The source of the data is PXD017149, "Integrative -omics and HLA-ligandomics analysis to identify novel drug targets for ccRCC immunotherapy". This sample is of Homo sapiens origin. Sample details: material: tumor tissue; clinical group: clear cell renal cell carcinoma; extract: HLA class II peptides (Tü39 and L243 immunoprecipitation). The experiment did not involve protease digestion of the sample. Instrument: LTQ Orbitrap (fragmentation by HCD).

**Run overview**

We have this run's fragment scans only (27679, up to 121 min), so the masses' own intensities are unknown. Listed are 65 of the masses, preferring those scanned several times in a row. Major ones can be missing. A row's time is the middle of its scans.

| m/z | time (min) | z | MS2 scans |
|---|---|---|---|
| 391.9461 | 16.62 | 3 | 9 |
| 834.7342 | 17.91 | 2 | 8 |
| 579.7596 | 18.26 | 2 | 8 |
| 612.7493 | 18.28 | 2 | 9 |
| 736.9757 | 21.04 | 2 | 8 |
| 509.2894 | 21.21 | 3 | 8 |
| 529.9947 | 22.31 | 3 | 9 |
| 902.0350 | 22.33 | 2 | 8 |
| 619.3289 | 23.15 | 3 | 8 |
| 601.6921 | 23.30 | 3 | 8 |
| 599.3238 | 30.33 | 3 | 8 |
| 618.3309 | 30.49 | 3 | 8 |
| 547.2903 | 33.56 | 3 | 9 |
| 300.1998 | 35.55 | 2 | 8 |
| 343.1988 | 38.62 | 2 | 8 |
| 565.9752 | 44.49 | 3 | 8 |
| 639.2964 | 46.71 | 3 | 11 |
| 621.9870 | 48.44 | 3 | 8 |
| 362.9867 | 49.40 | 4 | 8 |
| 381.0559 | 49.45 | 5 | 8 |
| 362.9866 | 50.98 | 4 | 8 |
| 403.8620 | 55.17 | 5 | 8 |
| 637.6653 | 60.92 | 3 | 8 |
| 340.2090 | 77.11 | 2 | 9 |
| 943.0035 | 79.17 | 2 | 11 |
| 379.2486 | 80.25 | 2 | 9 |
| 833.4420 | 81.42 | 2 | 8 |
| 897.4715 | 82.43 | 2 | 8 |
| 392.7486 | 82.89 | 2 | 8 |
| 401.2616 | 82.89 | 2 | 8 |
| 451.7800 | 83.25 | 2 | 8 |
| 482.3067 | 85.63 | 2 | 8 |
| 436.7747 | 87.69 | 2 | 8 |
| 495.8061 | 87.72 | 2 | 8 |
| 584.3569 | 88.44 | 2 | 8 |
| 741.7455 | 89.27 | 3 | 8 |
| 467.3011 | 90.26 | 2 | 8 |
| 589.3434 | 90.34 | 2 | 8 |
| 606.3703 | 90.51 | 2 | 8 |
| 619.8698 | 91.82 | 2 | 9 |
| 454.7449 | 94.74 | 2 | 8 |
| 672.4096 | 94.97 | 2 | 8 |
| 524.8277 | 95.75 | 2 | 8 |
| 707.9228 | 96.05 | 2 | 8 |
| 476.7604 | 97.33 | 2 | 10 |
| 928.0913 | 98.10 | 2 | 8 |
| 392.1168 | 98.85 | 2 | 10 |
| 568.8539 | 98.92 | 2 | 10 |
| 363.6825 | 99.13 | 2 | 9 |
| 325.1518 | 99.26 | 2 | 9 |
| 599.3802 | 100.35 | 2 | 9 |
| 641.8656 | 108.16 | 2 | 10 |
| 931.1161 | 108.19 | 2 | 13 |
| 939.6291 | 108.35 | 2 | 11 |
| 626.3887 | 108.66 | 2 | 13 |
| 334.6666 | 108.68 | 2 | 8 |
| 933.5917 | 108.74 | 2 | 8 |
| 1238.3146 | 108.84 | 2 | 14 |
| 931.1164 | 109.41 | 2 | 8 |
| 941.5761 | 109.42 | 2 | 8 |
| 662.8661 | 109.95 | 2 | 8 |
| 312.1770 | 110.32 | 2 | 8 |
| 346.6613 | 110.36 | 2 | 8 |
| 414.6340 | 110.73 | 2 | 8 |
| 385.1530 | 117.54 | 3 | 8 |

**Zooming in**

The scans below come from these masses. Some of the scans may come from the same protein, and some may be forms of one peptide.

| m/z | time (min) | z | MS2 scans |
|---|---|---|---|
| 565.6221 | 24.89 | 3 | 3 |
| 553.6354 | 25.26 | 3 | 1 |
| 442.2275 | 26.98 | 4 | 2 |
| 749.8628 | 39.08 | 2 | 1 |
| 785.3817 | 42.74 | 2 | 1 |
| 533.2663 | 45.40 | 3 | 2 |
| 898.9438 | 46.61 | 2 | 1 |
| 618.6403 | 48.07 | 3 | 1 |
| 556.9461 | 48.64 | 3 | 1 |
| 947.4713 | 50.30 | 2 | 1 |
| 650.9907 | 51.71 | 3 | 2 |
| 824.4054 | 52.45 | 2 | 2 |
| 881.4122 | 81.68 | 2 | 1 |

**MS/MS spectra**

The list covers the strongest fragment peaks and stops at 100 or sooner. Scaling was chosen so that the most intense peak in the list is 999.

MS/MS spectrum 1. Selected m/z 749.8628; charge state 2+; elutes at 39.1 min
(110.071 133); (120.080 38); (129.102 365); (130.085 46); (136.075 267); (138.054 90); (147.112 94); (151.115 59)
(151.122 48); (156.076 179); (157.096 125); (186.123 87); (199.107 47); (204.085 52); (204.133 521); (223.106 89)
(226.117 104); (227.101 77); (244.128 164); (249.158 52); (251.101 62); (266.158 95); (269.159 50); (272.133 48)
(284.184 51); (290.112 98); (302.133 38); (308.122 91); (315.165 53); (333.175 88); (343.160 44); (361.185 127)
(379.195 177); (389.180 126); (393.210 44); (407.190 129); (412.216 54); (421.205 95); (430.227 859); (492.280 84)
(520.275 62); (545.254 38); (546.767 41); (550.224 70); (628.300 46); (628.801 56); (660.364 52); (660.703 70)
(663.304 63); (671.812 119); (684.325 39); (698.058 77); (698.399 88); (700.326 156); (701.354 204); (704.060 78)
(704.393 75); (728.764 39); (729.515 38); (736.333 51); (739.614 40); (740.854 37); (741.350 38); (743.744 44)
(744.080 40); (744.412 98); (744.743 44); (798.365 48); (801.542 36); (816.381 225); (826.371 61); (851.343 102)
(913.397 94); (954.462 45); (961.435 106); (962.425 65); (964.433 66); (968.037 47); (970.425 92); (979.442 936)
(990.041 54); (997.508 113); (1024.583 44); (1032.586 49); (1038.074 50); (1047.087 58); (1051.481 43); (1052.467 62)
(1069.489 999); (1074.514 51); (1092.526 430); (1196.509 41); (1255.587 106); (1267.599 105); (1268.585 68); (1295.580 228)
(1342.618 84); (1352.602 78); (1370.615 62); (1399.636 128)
Leading candidate: VGSYIYDRDPEGK (confidence 0.99)
From: Cysteine-rich protein 2 (CRIP2, P52943)
Explained peaks: 129.102: a2+, 130.085: y1-NH3+, 136.075: immonium Y, 147.112: y1+, 157.096: b2+, 186.123: y2-H2O+, 199.107: PE-CO internal, 204.133: y2+, 223.106: SY-CO internal, 226.117: b3-H2O+, 227.101: PE internal, 244.128: b3+, 251.101: SY internal, 272.133: DR internal, 290.112: GSY-H2O internal, 308.122: GSY internal, 315.165: y3-H2O+, 333.175: y3+, 379.195: a4+, 389.180: b4-H2O+, 407.190: b4+, 412.216: y4-H2O+, 421.205: GSYI internal, 430.227: y4+, 492.280: a5+, 520.275: b5+, 545.254: y5+, 546.767: y9++, 550.224: YDRD internal, 628.300: y10++, 628.801: y10++ isotope, 663.304: y11-NH3++, 671.812: y11++, 684.325: y6-NH3+, 700.326: y12++, 701.354: y6+, 740.854: precursor-H2O++, 741.350: precursor-NH3++, 798.365: b7+, 816.381: y7+, 954.462: b8+, 961.435: y8-H2O+, 962.425: y8-NH3+, 979.442: y8+, 1051.481: b9-H2O+, 1052.467: b9-NH3+, 1069.489: b9+, 1074.514: y9-H2O+, 1092.526: y9+, 1255.587: y10+, 1295.580: b11+, 1342.618: y11+, 1352.602: b12+, 1399.636: y12+

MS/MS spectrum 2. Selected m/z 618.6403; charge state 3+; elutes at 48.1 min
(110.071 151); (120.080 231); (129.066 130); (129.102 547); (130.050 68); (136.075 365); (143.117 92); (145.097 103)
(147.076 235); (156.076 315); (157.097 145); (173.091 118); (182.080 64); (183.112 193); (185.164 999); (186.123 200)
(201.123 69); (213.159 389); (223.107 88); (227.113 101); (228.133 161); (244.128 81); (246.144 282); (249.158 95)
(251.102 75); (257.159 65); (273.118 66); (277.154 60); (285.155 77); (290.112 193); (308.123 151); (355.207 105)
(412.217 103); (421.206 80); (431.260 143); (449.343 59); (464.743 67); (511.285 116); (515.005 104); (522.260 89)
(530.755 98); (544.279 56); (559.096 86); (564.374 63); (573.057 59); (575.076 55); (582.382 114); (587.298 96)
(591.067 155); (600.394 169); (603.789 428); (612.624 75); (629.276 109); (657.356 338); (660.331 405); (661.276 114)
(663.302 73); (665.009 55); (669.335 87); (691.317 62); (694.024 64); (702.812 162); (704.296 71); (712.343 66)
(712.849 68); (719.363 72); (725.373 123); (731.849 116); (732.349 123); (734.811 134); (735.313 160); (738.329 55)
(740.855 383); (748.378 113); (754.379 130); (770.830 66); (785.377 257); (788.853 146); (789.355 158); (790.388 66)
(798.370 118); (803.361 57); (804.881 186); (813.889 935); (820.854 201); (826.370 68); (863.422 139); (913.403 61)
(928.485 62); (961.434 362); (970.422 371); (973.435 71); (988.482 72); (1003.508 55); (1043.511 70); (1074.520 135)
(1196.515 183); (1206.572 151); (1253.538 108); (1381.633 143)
Leading candidate: GAVGSYIYDRDPEGKVQ (confidence 0.99)
From: Cysteine-rich protein 2 (CRIP2, P52943)
Explained peaks: 129.066: b2+, 130.050: y1-NH3+, 136.075: immonium Y, 147.076: y1+, 228.133: b3+, 244.128: VGS internal, 246.144: y2+, 257.159: a4+, 285.155: b4+, 290.112: GSY-H2O internal, 308.123: GSY internal, 412.217: PEGK internal, 421.206: GSYI internal, 431.260: y4+, 464.743: y8++, 511.285: PEGKV internal, 522.260: y9++, 603.789: y10++, 657.356: y6+, 660.331: y11++, 785.377: y13++, 804.881: b15++, 813.889: y14++, 863.422: y15++, 928.485: y8+, 1043.511: y9+, 1206.572: y10+

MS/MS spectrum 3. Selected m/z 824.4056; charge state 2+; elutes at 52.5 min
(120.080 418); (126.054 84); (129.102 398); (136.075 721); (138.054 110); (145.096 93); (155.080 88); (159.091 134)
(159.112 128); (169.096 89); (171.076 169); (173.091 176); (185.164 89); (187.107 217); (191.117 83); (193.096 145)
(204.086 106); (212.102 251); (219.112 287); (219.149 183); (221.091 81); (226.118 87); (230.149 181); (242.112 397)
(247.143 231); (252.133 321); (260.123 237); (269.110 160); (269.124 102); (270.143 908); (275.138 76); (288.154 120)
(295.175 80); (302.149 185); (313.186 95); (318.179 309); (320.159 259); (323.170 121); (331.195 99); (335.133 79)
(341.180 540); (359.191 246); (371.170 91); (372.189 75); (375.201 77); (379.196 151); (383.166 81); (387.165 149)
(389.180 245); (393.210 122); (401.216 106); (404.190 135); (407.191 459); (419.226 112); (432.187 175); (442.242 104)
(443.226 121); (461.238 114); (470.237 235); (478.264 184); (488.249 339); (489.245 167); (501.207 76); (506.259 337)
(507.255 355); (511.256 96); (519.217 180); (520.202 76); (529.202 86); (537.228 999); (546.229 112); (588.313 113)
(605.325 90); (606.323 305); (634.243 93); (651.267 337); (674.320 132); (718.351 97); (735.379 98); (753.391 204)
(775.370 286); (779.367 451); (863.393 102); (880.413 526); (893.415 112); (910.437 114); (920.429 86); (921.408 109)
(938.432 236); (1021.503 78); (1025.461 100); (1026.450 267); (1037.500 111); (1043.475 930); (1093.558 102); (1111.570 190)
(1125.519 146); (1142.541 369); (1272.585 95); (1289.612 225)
Leading candidate: VSTAFVYTKNPNGYS (confidence 0.99)
From: Apolipoprotein B-100 (APOB, P04114)
Explained peaks: 120.080: immonium F, 136.075: immonium Y, 145.096: TA-CO internal, 155.080: TA-H2O internal, 159.112: a2+, 169.096: b2-H2O+, 173.091: TA internal, 187.107: b2+, 191.117: AF-CO internal, 193.096: GY-CO internal, 212.102: NP internal, 219.112: AF internal, 219.149: FV-CO internal, 221.091: GY internal, 230.149: TK internal, 242.112: STA-H2O internal, 247.143: FV internal, 260.123: STA internal, 269.110: y2+, 269.124: PNG internal, 270.143: b3-H2O+, 288.154: b3+, 302.149: TAF-H2O internal, 318.179: AFV internal, 320.159: TAF internal, 331.195: a4+, 335.133: NGY internal, 341.180: b4-H2O+, 359.191: b4+, 375.201: YTK-H2O internal, 383.166: NPNG internal, 393.210: YTK internal, 407.191: STAF internal, 419.226: TAFV internal, 432.187: PNGY internal, 478.264: a5+, 488.249: b5-H2O+, 506.259: b5+, 507.255: YTKN internal, 511.256: FVYT internal, 519.217: y5-H2O+, 520.202: y5-NH3+, 537.228: y5+, 605.325: b6+, 634.243: y6-NH3+, 651.267: y6+, 779.367: y7+, 863.393: y8-NH3+, 880.413: y8+, 1025.461: y9-H2O+, 1026.450: y9-NH3+, 1043.475: y9+, 1093.558: b10-H2O+, 1111.570: b10+, 1125.519: y10-NH3+, 1142.541: y10+, 1272.585: y11-NH3+, 1289.612: y11+

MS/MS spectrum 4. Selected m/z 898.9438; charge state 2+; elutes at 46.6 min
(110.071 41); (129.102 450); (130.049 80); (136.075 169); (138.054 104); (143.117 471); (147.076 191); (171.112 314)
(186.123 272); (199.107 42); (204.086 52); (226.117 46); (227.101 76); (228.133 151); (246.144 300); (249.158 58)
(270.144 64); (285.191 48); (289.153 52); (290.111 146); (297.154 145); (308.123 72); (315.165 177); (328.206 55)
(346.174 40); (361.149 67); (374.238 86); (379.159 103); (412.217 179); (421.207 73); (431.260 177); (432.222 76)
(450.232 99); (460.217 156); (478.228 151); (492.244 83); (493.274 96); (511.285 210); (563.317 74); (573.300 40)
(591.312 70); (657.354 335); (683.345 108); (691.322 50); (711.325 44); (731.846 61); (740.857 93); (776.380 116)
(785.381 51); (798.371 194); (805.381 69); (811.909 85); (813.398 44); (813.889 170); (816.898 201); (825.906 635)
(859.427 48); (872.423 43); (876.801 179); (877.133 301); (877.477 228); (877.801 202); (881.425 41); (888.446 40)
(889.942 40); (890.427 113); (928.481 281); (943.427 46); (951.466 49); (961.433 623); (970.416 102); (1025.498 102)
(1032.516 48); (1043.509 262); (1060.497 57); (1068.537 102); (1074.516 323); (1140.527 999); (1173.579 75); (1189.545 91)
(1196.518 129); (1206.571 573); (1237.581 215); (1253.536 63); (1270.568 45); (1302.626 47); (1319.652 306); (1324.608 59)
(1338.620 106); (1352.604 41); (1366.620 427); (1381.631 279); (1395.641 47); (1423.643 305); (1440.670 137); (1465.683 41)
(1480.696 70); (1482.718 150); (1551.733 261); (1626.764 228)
Relative to scan 2, the neutral mass is about 57.03 Da lighter. Recurring here: scan 2's y2+, y4+, y6+, y8+, y9+, y10+, y13++ and y14++. Moved by the same mass, divided by the ion's charge: that scan's b3+ to 171.112 (b2+ here), b4+ to 228.133 (b3+ here), b15++ to 776.380 (b14++ here).
Leading candidate: AVGSYIYDRDPEGKVQ (confidence 0.99)
From: Cysteine-rich protein 2 (CRIP2, P52943)
Explained peaks: 130.049: y1-NH3+, 136.075: immonium Y, 143.117: a2+, 147.076: y1+, 171.112: b2+, 186.123: GK internal, 199.107: PE-CO internal, 227.101: PE internal, 228.133: b3+, 246.144: y2+, 285.191: GKV internal, 290.111: GSY-H2O internal, 297.154: b4-H2O+, 308.123: GSY internal, 315.165: b4+, 374.238: y3+, 412.217: PEGK internal, 421.207: GSYI internal, 431.260: y4+, 450.232: a5+, 460.217: b5-H2O+, 478.228: b5+, 511.285: PEGKV internal, 563.317: a6+, 573.300: b6-H2O+, 591.312: b6+, 657.354: y6+, 776.380: b14++, 785.381: y13++, 805.381: y14-NH3++, 813.889: y14++, 816.898: b15-H2O++, 825.906: b15++, 889.942: precursor-H2O++, 890.427: precursor-NH3++, 928.481: y8+, 1025.498: b9+, 1043.509: y9+, 1140.527: b10+, 1189.545: y10-NH3+, 1206.571: y10+, 1237.581: b11+, 1302.626: y11-NH3+, 1319.652: y11+, 1338.620: a12+, 1366.620: b12+, 1395.641: a13+, 1423.643: b13+, 1465.683: y12-NH3+, 1482.718: y12+, 1551.733: b14+, 1626.764: y14+

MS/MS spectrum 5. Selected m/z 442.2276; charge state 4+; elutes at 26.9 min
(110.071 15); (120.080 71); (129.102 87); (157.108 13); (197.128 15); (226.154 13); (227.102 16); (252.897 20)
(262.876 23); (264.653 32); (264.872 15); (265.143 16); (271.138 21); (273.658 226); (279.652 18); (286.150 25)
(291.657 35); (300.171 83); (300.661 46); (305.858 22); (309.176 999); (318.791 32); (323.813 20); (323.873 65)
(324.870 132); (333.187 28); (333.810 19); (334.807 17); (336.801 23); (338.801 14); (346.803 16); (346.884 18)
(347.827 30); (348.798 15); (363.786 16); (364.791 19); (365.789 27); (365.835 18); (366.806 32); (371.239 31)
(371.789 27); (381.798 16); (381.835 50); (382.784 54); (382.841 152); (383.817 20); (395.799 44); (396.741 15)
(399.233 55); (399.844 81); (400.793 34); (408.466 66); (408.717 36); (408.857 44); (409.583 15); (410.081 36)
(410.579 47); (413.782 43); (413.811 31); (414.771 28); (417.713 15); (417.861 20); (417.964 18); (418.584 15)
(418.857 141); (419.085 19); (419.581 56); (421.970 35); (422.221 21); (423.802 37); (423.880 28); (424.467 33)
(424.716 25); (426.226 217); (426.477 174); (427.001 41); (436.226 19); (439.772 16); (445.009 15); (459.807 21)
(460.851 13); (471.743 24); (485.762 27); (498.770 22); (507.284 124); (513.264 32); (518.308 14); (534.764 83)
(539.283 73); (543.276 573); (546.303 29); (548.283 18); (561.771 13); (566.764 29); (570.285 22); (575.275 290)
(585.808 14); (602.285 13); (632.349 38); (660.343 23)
Leading candidate: REIFNM[Oxidation]ARDQRSRA (confidence 0.90)
From: Apolipoprotein B-100 (APOB, P04114)
Explained peaks: 120.080: immonium F, 264.653: b4-H2O++, 265.143: b4-NH3++, 273.658: b4++, 286.150: b2+, 300.171: y5-H2O++, 300.661: y5-NH3++, 309.176: y5++, 333.187: y3+, 371.239: a3+, 399.233: b3+, 426.226: precursor-CH4SO++++, 426.477: precursor-CH4SO++++ isotope, 436.226: y7-NH3++, 471.743: y8-NH3++, 518.308: a4+, 546.303: b4+, 566.764: b9-NH3++, 575.275: b9++, 602.285: y10-NH3++, 632.349: a5+, 660.343: b5+

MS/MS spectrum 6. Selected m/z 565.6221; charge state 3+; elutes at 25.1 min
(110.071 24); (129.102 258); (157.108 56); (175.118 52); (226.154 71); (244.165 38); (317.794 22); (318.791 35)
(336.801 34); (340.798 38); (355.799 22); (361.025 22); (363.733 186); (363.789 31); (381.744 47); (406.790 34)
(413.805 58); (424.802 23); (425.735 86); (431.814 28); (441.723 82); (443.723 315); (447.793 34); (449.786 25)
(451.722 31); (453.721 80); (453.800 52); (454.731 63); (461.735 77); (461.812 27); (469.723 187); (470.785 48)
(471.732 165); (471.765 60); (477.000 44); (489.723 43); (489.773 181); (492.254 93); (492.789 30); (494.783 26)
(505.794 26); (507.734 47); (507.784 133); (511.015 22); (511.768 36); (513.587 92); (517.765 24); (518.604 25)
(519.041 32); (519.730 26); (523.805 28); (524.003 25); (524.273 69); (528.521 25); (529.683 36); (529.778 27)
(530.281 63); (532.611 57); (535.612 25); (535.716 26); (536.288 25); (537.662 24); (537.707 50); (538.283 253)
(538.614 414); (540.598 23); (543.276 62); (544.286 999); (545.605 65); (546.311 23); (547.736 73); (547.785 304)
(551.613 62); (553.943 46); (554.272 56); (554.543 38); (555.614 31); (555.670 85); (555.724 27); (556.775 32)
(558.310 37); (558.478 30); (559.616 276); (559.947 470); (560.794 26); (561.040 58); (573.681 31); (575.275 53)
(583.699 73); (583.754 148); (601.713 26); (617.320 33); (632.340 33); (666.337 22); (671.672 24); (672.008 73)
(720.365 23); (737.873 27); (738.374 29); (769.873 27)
Leading candidate: REIFNM[Oxidation]ARDQRSR (confidence 0.90)
From: Apolipoprotein B-100 (APOB, P04114)
Explained peaks: 157.108: y1-H2O+, 175.118: y1+, 513.587: y12+++, 517.765: b8++, 544.286: precursor-CH4SO+++, 546.311: b4+, 559.616: precursor-H2O+++, 559.947: precursor-NH3+++, 575.275: b9++, 737.873: y12-CH4SO++, 738.374: y12-CH4SO++ isotope, 769.873: y12++

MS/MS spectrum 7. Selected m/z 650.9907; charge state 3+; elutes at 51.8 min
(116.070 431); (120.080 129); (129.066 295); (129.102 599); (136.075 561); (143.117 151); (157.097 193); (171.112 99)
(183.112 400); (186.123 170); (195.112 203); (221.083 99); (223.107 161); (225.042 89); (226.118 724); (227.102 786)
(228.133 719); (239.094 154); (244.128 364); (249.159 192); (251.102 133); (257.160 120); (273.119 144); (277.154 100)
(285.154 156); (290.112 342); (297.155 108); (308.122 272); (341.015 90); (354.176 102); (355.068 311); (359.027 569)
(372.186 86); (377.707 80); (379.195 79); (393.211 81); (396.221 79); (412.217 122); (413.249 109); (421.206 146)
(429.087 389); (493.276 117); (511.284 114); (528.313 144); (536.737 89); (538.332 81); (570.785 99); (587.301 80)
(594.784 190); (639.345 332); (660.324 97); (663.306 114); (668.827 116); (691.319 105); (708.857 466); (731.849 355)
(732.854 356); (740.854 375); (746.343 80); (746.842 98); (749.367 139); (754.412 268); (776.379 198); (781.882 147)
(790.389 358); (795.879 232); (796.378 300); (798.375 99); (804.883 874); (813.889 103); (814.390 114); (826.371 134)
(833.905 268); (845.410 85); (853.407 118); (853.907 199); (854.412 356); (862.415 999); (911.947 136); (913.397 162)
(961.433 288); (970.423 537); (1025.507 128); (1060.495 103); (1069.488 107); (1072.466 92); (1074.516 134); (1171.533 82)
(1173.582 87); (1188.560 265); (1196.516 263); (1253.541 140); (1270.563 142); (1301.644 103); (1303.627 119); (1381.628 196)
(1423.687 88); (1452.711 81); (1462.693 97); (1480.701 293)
Compared with scan 2, the neutral mass is about 97.05 Da heavier. Shared peaks include that scan's b2+, b3+, b4+ and b15++. Shifted by that mass, divided by the ion's charge: scan 2's y1+ to 244.128 (y2+ here), y4+ to 528.313 (y5+ here), y6+ to 754.412 (y7+ here), y9++ to 570.785 (y10++ here), y10+ to 1303.627 (y11+ here).
Leading candidate: GAVGSYIYDRDPEGKVQP (confidence 0.99)
From: Cysteine-rich protein 2 (CRIP2, P52943)
Explained peaks: 116.070: y1+, 129.066: b2+, 129.102: VG-CO internal, 136.075: immonium Y, 143.117: AV-CO internal, 157.097: VG internal, 171.112: AV internal, 186.123: GK internal, 223.107: SY-CO internal, 226.118: y2-H2O+, 227.102: y2-NH3+, 228.133: b3+, 244.128: y2+, 249.159: YI-CO internal, 251.102: SY internal, 257.160: a4+, 277.154: YI internal, 285.154: b4+, 290.112: GSY-H2O internal, 308.122: GSY internal, 354.176: b5-H2O+, 372.186: b5+, 377.707: y7++, 412.217: PEGK internal, 413.249: GKVQ internal, 421.206: GSYI internal, 511.284: y5-NH3+, 528.313: y5+, 570.785: y10++, 639.345: y6-H2O+, 708.857: y12++, 754.412: y7+, 781.882: y13-NH3++, 790.389: y13++, 795.879: b15-H2O++, 796.378: b15-NH3++, 804.883: b15++, 833.905: y14++, 845.410: b16-H2O++, 853.407: y15-H2O++, 853.907: y15-NH3++, 854.412: b16++, 862.415: y15++, 911.947: y16++, 1303.627: y11+

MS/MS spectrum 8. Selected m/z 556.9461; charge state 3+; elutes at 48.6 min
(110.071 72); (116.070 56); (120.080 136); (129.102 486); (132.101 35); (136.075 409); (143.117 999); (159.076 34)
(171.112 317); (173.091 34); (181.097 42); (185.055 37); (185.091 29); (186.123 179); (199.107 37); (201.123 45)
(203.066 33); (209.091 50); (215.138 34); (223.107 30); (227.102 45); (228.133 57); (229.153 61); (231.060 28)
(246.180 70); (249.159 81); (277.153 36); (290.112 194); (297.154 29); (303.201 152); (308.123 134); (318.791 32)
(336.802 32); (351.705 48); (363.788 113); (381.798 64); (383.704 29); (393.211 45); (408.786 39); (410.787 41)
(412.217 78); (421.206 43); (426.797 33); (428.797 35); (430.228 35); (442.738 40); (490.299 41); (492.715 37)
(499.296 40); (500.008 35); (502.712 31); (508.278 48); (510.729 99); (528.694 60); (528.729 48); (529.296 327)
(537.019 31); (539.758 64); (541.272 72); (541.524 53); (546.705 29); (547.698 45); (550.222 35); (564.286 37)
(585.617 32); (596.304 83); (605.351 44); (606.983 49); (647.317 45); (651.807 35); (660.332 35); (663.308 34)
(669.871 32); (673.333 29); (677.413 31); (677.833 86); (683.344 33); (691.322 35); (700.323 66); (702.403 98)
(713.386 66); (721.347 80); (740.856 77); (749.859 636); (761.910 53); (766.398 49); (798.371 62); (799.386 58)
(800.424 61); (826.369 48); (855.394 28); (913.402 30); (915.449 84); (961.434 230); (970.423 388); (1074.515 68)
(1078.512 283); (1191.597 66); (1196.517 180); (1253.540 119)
Compared with scan 4, the neutral mass is about 128.06 Da lighter. Shared peaks include that scan's b2+ and b3+. Shifted by that mass: scan 4's y3+ to 246.180 (y2+ here), y4+ to 303.201 (y3+ here), y6+ to 529.296 (y5+ here), y8+ to 800.424 (y7+ here), y9+ to 915.449 (y8+ here).
Leading candidate: AVGSYIYDRDPEGKV (confidence 0.99)
From: Cysteine-rich protein 2 (CRIP2, P52943)
Explained peaks: 136.075: immonium Y, 143.117: a2+, 171.112: b2+, 186.123: GK internal, 199.107: PE-CO internal, 209.091: PE-H2O internal, 227.102: PE internal, 228.133: b3+, 229.153: y2-NH3+, 246.180: y2+, 249.159: YI-CO internal, 277.153: YI internal, 290.112: GSY-H2O internal, 297.154: b4-H2O+, 303.201: y3+, 308.123: GSY internal, 412.217: PEGK internal, 421.206: GSYI internal, 529.296: y5+, 539.758: y9++, 550.222: YDRD internal, 596.304: y10++, 677.833: y11++, 721.347: y12++, 740.856: y13-H2O++, 749.859: y13++, 799.386: y14++, 800.424: y7+, 915.449: y8+, 1078.512: y9+, 1191.597: y10+

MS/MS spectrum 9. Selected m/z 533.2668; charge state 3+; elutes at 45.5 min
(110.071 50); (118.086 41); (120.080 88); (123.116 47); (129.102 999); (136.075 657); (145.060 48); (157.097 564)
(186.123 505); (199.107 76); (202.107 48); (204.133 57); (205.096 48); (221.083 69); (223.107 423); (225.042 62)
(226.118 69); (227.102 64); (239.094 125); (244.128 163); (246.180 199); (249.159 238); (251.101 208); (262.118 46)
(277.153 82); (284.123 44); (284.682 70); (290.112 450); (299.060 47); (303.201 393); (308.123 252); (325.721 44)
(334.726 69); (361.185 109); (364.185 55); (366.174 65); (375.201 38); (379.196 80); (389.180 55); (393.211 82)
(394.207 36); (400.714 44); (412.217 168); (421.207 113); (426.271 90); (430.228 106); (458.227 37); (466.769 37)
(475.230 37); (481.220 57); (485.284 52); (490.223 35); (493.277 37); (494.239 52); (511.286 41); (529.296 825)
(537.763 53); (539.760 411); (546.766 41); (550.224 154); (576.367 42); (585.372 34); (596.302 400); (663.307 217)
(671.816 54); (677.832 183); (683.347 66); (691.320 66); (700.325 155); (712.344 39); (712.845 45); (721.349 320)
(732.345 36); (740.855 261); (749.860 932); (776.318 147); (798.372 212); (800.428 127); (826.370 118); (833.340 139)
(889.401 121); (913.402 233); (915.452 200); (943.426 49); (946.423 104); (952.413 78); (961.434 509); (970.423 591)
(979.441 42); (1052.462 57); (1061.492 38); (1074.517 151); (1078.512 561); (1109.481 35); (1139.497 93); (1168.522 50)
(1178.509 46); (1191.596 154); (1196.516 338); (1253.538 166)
Compared with scan 8, the neutral mass is about 71.04 Da lighter. The peaks in common include that scan's y8+, y9+, y9++, y10+, y10++, y11++, y12++ and y13++. Moved by the same mass: that scan's b3+ to 157.097 (b2+ here).
Leading candidate: VGSYIYDRDPEGKV (confidence 0.99)
From: Cysteine-rich protein 2 (CRIP2, P52943)
Explained peaks: 118.086: y1+, 129.102: a2+, 136.075: immonium Y, 145.060: GS internal, 157.097: b2+, 186.123: GK internal, 199.107: PE-CO internal, 223.107: SY-CO internal, 226.118: b3-H2O+, 227.102: PE internal, 244.128: b3+, 246.180: y2+, 249.159: YI-CO internal, 251.101: SY internal, 277.153: YI internal, 284.123: PEG internal, 290.112: GSY-H2O internal, 303.201: y3+, 308.123: GSY internal, 364.185: SYI internal, 389.180: b4-H2O+, 400.714: y7++, 412.217: PEGK internal, 421.207: GSYI internal, 458.227: y8++, 511.286: y5-H2O+, 529.296: y5+, 539.760: y9++, 550.224: YDRD internal, 596.302: y10++, 677.832: y11++, 712.344: y12-H2O++, 712.845: y12-H2O++ isotope, 721.349: y12++, 732.345: b13-NH3++, 740.855: b13++, 749.860: y13++, 798.372: b7+, 800.428: y7+, 915.452: y8+, 1052.462: b9-NH3+, 1061.492: y9-NH3+, 1078.512: y9+, 1191.596: y10+

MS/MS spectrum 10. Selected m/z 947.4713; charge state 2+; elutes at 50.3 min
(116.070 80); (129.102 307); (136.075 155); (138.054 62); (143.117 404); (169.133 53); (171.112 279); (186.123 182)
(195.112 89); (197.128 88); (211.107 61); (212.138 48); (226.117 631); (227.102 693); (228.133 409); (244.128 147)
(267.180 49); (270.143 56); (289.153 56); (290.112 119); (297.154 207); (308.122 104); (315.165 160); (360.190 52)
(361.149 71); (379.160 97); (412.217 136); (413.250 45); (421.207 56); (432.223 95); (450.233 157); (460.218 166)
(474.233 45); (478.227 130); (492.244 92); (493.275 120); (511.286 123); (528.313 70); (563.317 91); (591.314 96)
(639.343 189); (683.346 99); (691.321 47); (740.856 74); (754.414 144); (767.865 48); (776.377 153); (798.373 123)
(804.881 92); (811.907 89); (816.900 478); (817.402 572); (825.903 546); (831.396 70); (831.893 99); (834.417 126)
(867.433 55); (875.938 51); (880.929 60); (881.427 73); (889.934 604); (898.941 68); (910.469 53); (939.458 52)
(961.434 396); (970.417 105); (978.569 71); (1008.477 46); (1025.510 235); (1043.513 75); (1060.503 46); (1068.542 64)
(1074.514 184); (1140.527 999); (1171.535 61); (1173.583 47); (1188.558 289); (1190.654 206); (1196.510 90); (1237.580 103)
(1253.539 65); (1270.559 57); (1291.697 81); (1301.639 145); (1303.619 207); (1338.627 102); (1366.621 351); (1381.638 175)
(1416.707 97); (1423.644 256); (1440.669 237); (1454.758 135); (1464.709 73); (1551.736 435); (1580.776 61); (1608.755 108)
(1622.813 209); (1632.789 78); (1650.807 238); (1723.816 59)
Compared with scan 7, this peptide measures about 57.02 Da lighter. The peaks in common include scan 7's y1+, y2+, y5+ and y11+. Shifted by that mass, divided by the ion's charge: that scan's b3+ to 171.112 (b2+ here), b4+ to 228.133 (b3+ here), b5+ to 315.165 (b4+ here), b15++ to 776.377 (b14++ here), b16++ to 825.903 (b15++ here).
Leading candidate: AVGSYIYDRDPEGKVQP (confidence 0.98)
From: Cysteine-rich protein 2 (CRIP2, P52943)
Explained peaks: 116.070: y1+, 136.075: immonium Y, 143.117: a2+, 171.112: b2+, 186.123: GK internal, 226.117: y2-H2O+, 227.102: y2-NH3+, 228.133: b3+, 244.128: y2+, 290.112: GSY-H2O internal, 297.154: b4-H2O+, 308.122: GSY internal, 315.165: b4+, 412.217: PEGK internal, 413.250: GKVQ internal, 421.207: GSYI internal, 450.233: a5+, 460.218: b5-H2O+, 478.227: b5+, 511.286: y5-NH3+, 528.313: y5+, 563.317: a6+, 591.314: b6+, 639.343: y6-H2O+, 767.865: b14-NH3++, 776.377: b14++, 816.900: b15-H2O++, 817.402: b15-H2O++ isotope, 825.903: b15++, 880.929: b16-H2O++, 881.427: b16-NH3++, 889.934: b16++, 1008.477: b9-NH3+, 1025.510: b9+, 1140.527: b10+, 1237.580: b11+, 1303.619: y11+, 1338.627: a12+, 1366.621: b12+, 1416.707: y12+, 1423.644: b13+, 1551.736: b14+, 1622.813: a15+, 1632.789: b15-H2O+, 1650.807: b15+, 1723.816: y15+

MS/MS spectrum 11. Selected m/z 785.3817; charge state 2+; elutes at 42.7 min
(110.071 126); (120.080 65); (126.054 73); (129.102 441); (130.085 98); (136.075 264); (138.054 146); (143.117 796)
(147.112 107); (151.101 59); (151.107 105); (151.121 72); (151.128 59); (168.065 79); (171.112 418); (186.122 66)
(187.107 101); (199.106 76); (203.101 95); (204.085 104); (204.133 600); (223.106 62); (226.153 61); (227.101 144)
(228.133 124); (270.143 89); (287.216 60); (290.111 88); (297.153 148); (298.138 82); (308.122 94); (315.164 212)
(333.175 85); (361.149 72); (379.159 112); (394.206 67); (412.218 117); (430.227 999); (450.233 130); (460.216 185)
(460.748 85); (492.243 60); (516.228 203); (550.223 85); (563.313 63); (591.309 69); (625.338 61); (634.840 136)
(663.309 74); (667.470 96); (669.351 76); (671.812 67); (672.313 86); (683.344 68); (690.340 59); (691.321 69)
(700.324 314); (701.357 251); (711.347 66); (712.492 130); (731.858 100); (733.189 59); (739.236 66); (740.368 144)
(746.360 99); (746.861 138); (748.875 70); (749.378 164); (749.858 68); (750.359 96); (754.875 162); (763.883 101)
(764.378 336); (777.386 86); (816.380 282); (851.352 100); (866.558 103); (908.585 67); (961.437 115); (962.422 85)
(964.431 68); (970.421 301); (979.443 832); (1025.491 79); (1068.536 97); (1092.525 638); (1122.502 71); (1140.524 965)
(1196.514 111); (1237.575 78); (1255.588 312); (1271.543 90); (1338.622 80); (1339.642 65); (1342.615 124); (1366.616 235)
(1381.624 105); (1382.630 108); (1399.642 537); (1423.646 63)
Relative to scan 1, this peptide measures about 71.04 Da heavier. The peaks in common include scan 1's y7+, y8+, y9+, y10+, y11+, y11++, y12+ and y12++. Moved by the same mass: scan 1's b2+ to 228.133 (b3+ here), b3+ to 315.164 (b4+ here), b5+ to 591.309 (b6+ here), b8+ to 1025.491 (b9+ here), b9+ to 1140.524 (b10+ here).
Leading candidate: AVGSYIYDRDPEGK (confidence 0.99)
From: Cysteine-rich protein 2 (CRIP2, P52943)
Explained peaks: 129.102: y1-H2O+, 130.085: y1-NH3+, 136.075: immonium Y, 143.117: a2+, 147.112: y1+, 171.112: b2+, 186.122: y2-H2O+, 187.107: y2-NH3+, 199.106: PE-CO internal, 204.133: y2+, 227.101: PE internal, 228.133: b3+, 290.111: GSY-H2O internal, 297.153: b4-H2O+, 308.122: GSY internal, 315.164: b4+, 333.175: y3+, 412.218: y4-H2O+, 430.227: y4+, 460.216: b5-H2O+, 550.223: YDRD internal, 563.313: a6+, 591.309: b6+, 671.812: y11++, 672.313: y11++ isotope, 683.344: y6-H2O+, 691.321: y12-H2O++, 700.324: y12++, 701.357: y6+, 749.858: y13++, 750.359: y13++ isotope, 816.380: y7+, 961.437: y8-H2O+, 962.422: y8-NH3+, 979.443: y8+, 1025.491: b9+, 1092.525: y9+, 1140.524: b10+, 1237.575: b11+, 1255.588: y10+, 1338.622: a12+, 1342.615: y11+, 1366.616: b12+, 1381.624: y12-H2O+, 1382.630: y12-H2O+ isotope, 1399.642: y12+, 1423.646: b13+

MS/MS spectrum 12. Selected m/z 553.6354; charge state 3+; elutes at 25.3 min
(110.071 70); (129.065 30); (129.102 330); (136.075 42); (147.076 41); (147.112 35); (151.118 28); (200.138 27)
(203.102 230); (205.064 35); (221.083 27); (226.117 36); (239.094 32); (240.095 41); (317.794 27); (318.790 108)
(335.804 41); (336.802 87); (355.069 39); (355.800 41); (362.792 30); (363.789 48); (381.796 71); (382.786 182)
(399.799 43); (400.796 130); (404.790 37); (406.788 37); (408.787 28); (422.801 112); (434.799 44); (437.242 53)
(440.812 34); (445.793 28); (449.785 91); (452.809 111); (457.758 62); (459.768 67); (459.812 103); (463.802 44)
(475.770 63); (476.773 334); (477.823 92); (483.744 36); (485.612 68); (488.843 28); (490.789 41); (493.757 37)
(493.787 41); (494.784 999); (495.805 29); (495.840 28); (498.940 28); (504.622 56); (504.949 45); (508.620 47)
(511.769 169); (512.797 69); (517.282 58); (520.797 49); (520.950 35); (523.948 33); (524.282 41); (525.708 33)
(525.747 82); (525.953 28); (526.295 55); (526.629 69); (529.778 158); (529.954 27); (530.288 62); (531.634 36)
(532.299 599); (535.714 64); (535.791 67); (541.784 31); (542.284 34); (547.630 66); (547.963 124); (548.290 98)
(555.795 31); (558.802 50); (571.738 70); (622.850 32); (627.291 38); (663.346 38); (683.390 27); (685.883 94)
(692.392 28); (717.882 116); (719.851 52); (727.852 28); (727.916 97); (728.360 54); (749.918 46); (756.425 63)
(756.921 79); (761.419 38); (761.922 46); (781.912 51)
Leading candidate: M[Oxidation]GPLKKDRIAKEEGA (confidence 0.90)
From: Large ribosomal subunit protein uL3 (RPL3, P39023)
Explained peaks: 129.065: y2-H2O+, 147.076: y2+, 205.064: b2+, 437.242: y8++, 485.612: y13+++, 504.622: y14+++, 532.299: precursor-CH4SO+++, 547.630: precursor-H2O+++, 547.963: precursor-NH3+++, 558.802: y10++, 622.850: y11++, 683.390: b12-H2O++, 692.392: b12++, 727.916: y13++, 756.425: y14++, 756.921: b13++

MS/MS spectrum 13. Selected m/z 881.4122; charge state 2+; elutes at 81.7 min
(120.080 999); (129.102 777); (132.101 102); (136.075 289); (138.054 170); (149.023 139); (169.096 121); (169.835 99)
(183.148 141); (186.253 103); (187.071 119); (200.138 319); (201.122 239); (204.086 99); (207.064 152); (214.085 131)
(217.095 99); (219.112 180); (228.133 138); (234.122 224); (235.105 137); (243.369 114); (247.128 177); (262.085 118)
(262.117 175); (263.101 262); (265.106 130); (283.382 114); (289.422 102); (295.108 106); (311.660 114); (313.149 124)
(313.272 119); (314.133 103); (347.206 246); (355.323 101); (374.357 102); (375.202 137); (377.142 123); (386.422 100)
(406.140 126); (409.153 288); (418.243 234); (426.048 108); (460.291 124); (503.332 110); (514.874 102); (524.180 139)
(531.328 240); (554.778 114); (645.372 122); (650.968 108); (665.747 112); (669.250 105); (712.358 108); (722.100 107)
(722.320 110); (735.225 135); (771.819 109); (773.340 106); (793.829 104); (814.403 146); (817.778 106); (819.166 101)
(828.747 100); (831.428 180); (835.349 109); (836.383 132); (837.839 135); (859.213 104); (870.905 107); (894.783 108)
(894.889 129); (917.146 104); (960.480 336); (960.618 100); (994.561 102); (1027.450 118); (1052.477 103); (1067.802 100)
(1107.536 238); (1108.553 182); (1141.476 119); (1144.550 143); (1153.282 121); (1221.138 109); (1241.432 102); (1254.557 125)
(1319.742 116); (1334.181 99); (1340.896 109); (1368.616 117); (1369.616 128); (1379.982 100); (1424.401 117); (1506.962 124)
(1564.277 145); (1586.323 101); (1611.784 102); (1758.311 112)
Leading candidate: AKFALNGEEFM[Oxidation]NFDL (confidence 0.99)
From: IgG receptor FcRn large subunit p51 (FCGRT, P55899)
Explained peaks: 120.080: immonium F, 132.101: y1+, 200.138: b2+, 247.128: y2+, 347.206: b3+, 377.142: NFD internal, 409.153: FM[Oxidation]N internal, 418.243: b4+, 460.291: KFAL internal, 503.332: a5+, 524.180: M[Oxidation]NFD internal, 531.328: b5+, 645.372: b6+, 814.403: b8-NH3+, 831.428: b8+, 960.480: b9+, 1107.536: b10+, 1254.557: b11+, 1368.616: b12+, 1369.616: b12+ isotope

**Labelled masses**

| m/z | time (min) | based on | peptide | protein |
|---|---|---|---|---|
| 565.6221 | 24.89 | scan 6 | REIFNM[Oxidation]ARDQRSR | APOB |
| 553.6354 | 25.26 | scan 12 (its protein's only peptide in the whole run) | M[Oxidation]GPLKKDRIAKEEGA | RPL3 (rests on one peptide) |
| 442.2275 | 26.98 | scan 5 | REIFNM[Oxidation]ARDQRSRA | APOB |
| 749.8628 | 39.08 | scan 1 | VGSYIYDRDPEGK | CRIP2 |
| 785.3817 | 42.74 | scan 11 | AVGSYIYDRDPEGK | CRIP2 |
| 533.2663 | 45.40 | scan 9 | VGSYIYDRDPEGKV | CRIP2 |
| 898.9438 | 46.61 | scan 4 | AVGSYIYDRDPEGKVQ | CRIP2 |
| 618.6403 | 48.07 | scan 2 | GAVGSYIYDRDPEGKVQ | CRIP2 |
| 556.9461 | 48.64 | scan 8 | AVGSYIYDRDPEGKV | CRIP2 |
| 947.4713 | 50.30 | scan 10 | AVGSYIYDRDPEGKVQP | CRIP2 |
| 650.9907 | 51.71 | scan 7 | GAVGSYIYDRDPEGKVQP | CRIP2 |
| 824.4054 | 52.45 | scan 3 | VSTAFVYTKNPNGYS | APOB |
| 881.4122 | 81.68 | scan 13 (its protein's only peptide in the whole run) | AKFALNGEEFM[Oxidation]NFDL | FCGRT (rests on one peptide) |

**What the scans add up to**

- Scans 1, 2, 4, 7, 8, 9, 10 and 11: 8 peptides of Cysteine-rich protein 2 (CRIP2, P52943). These scans cover residues 191-208 of its 208 residues.
- Scans 3, 5 and 6: 3 peptides of Apolipoprotein B-100 (APOB, P04114). These scans cover residues 427-440 and 3704-3718 of its 4563 residues.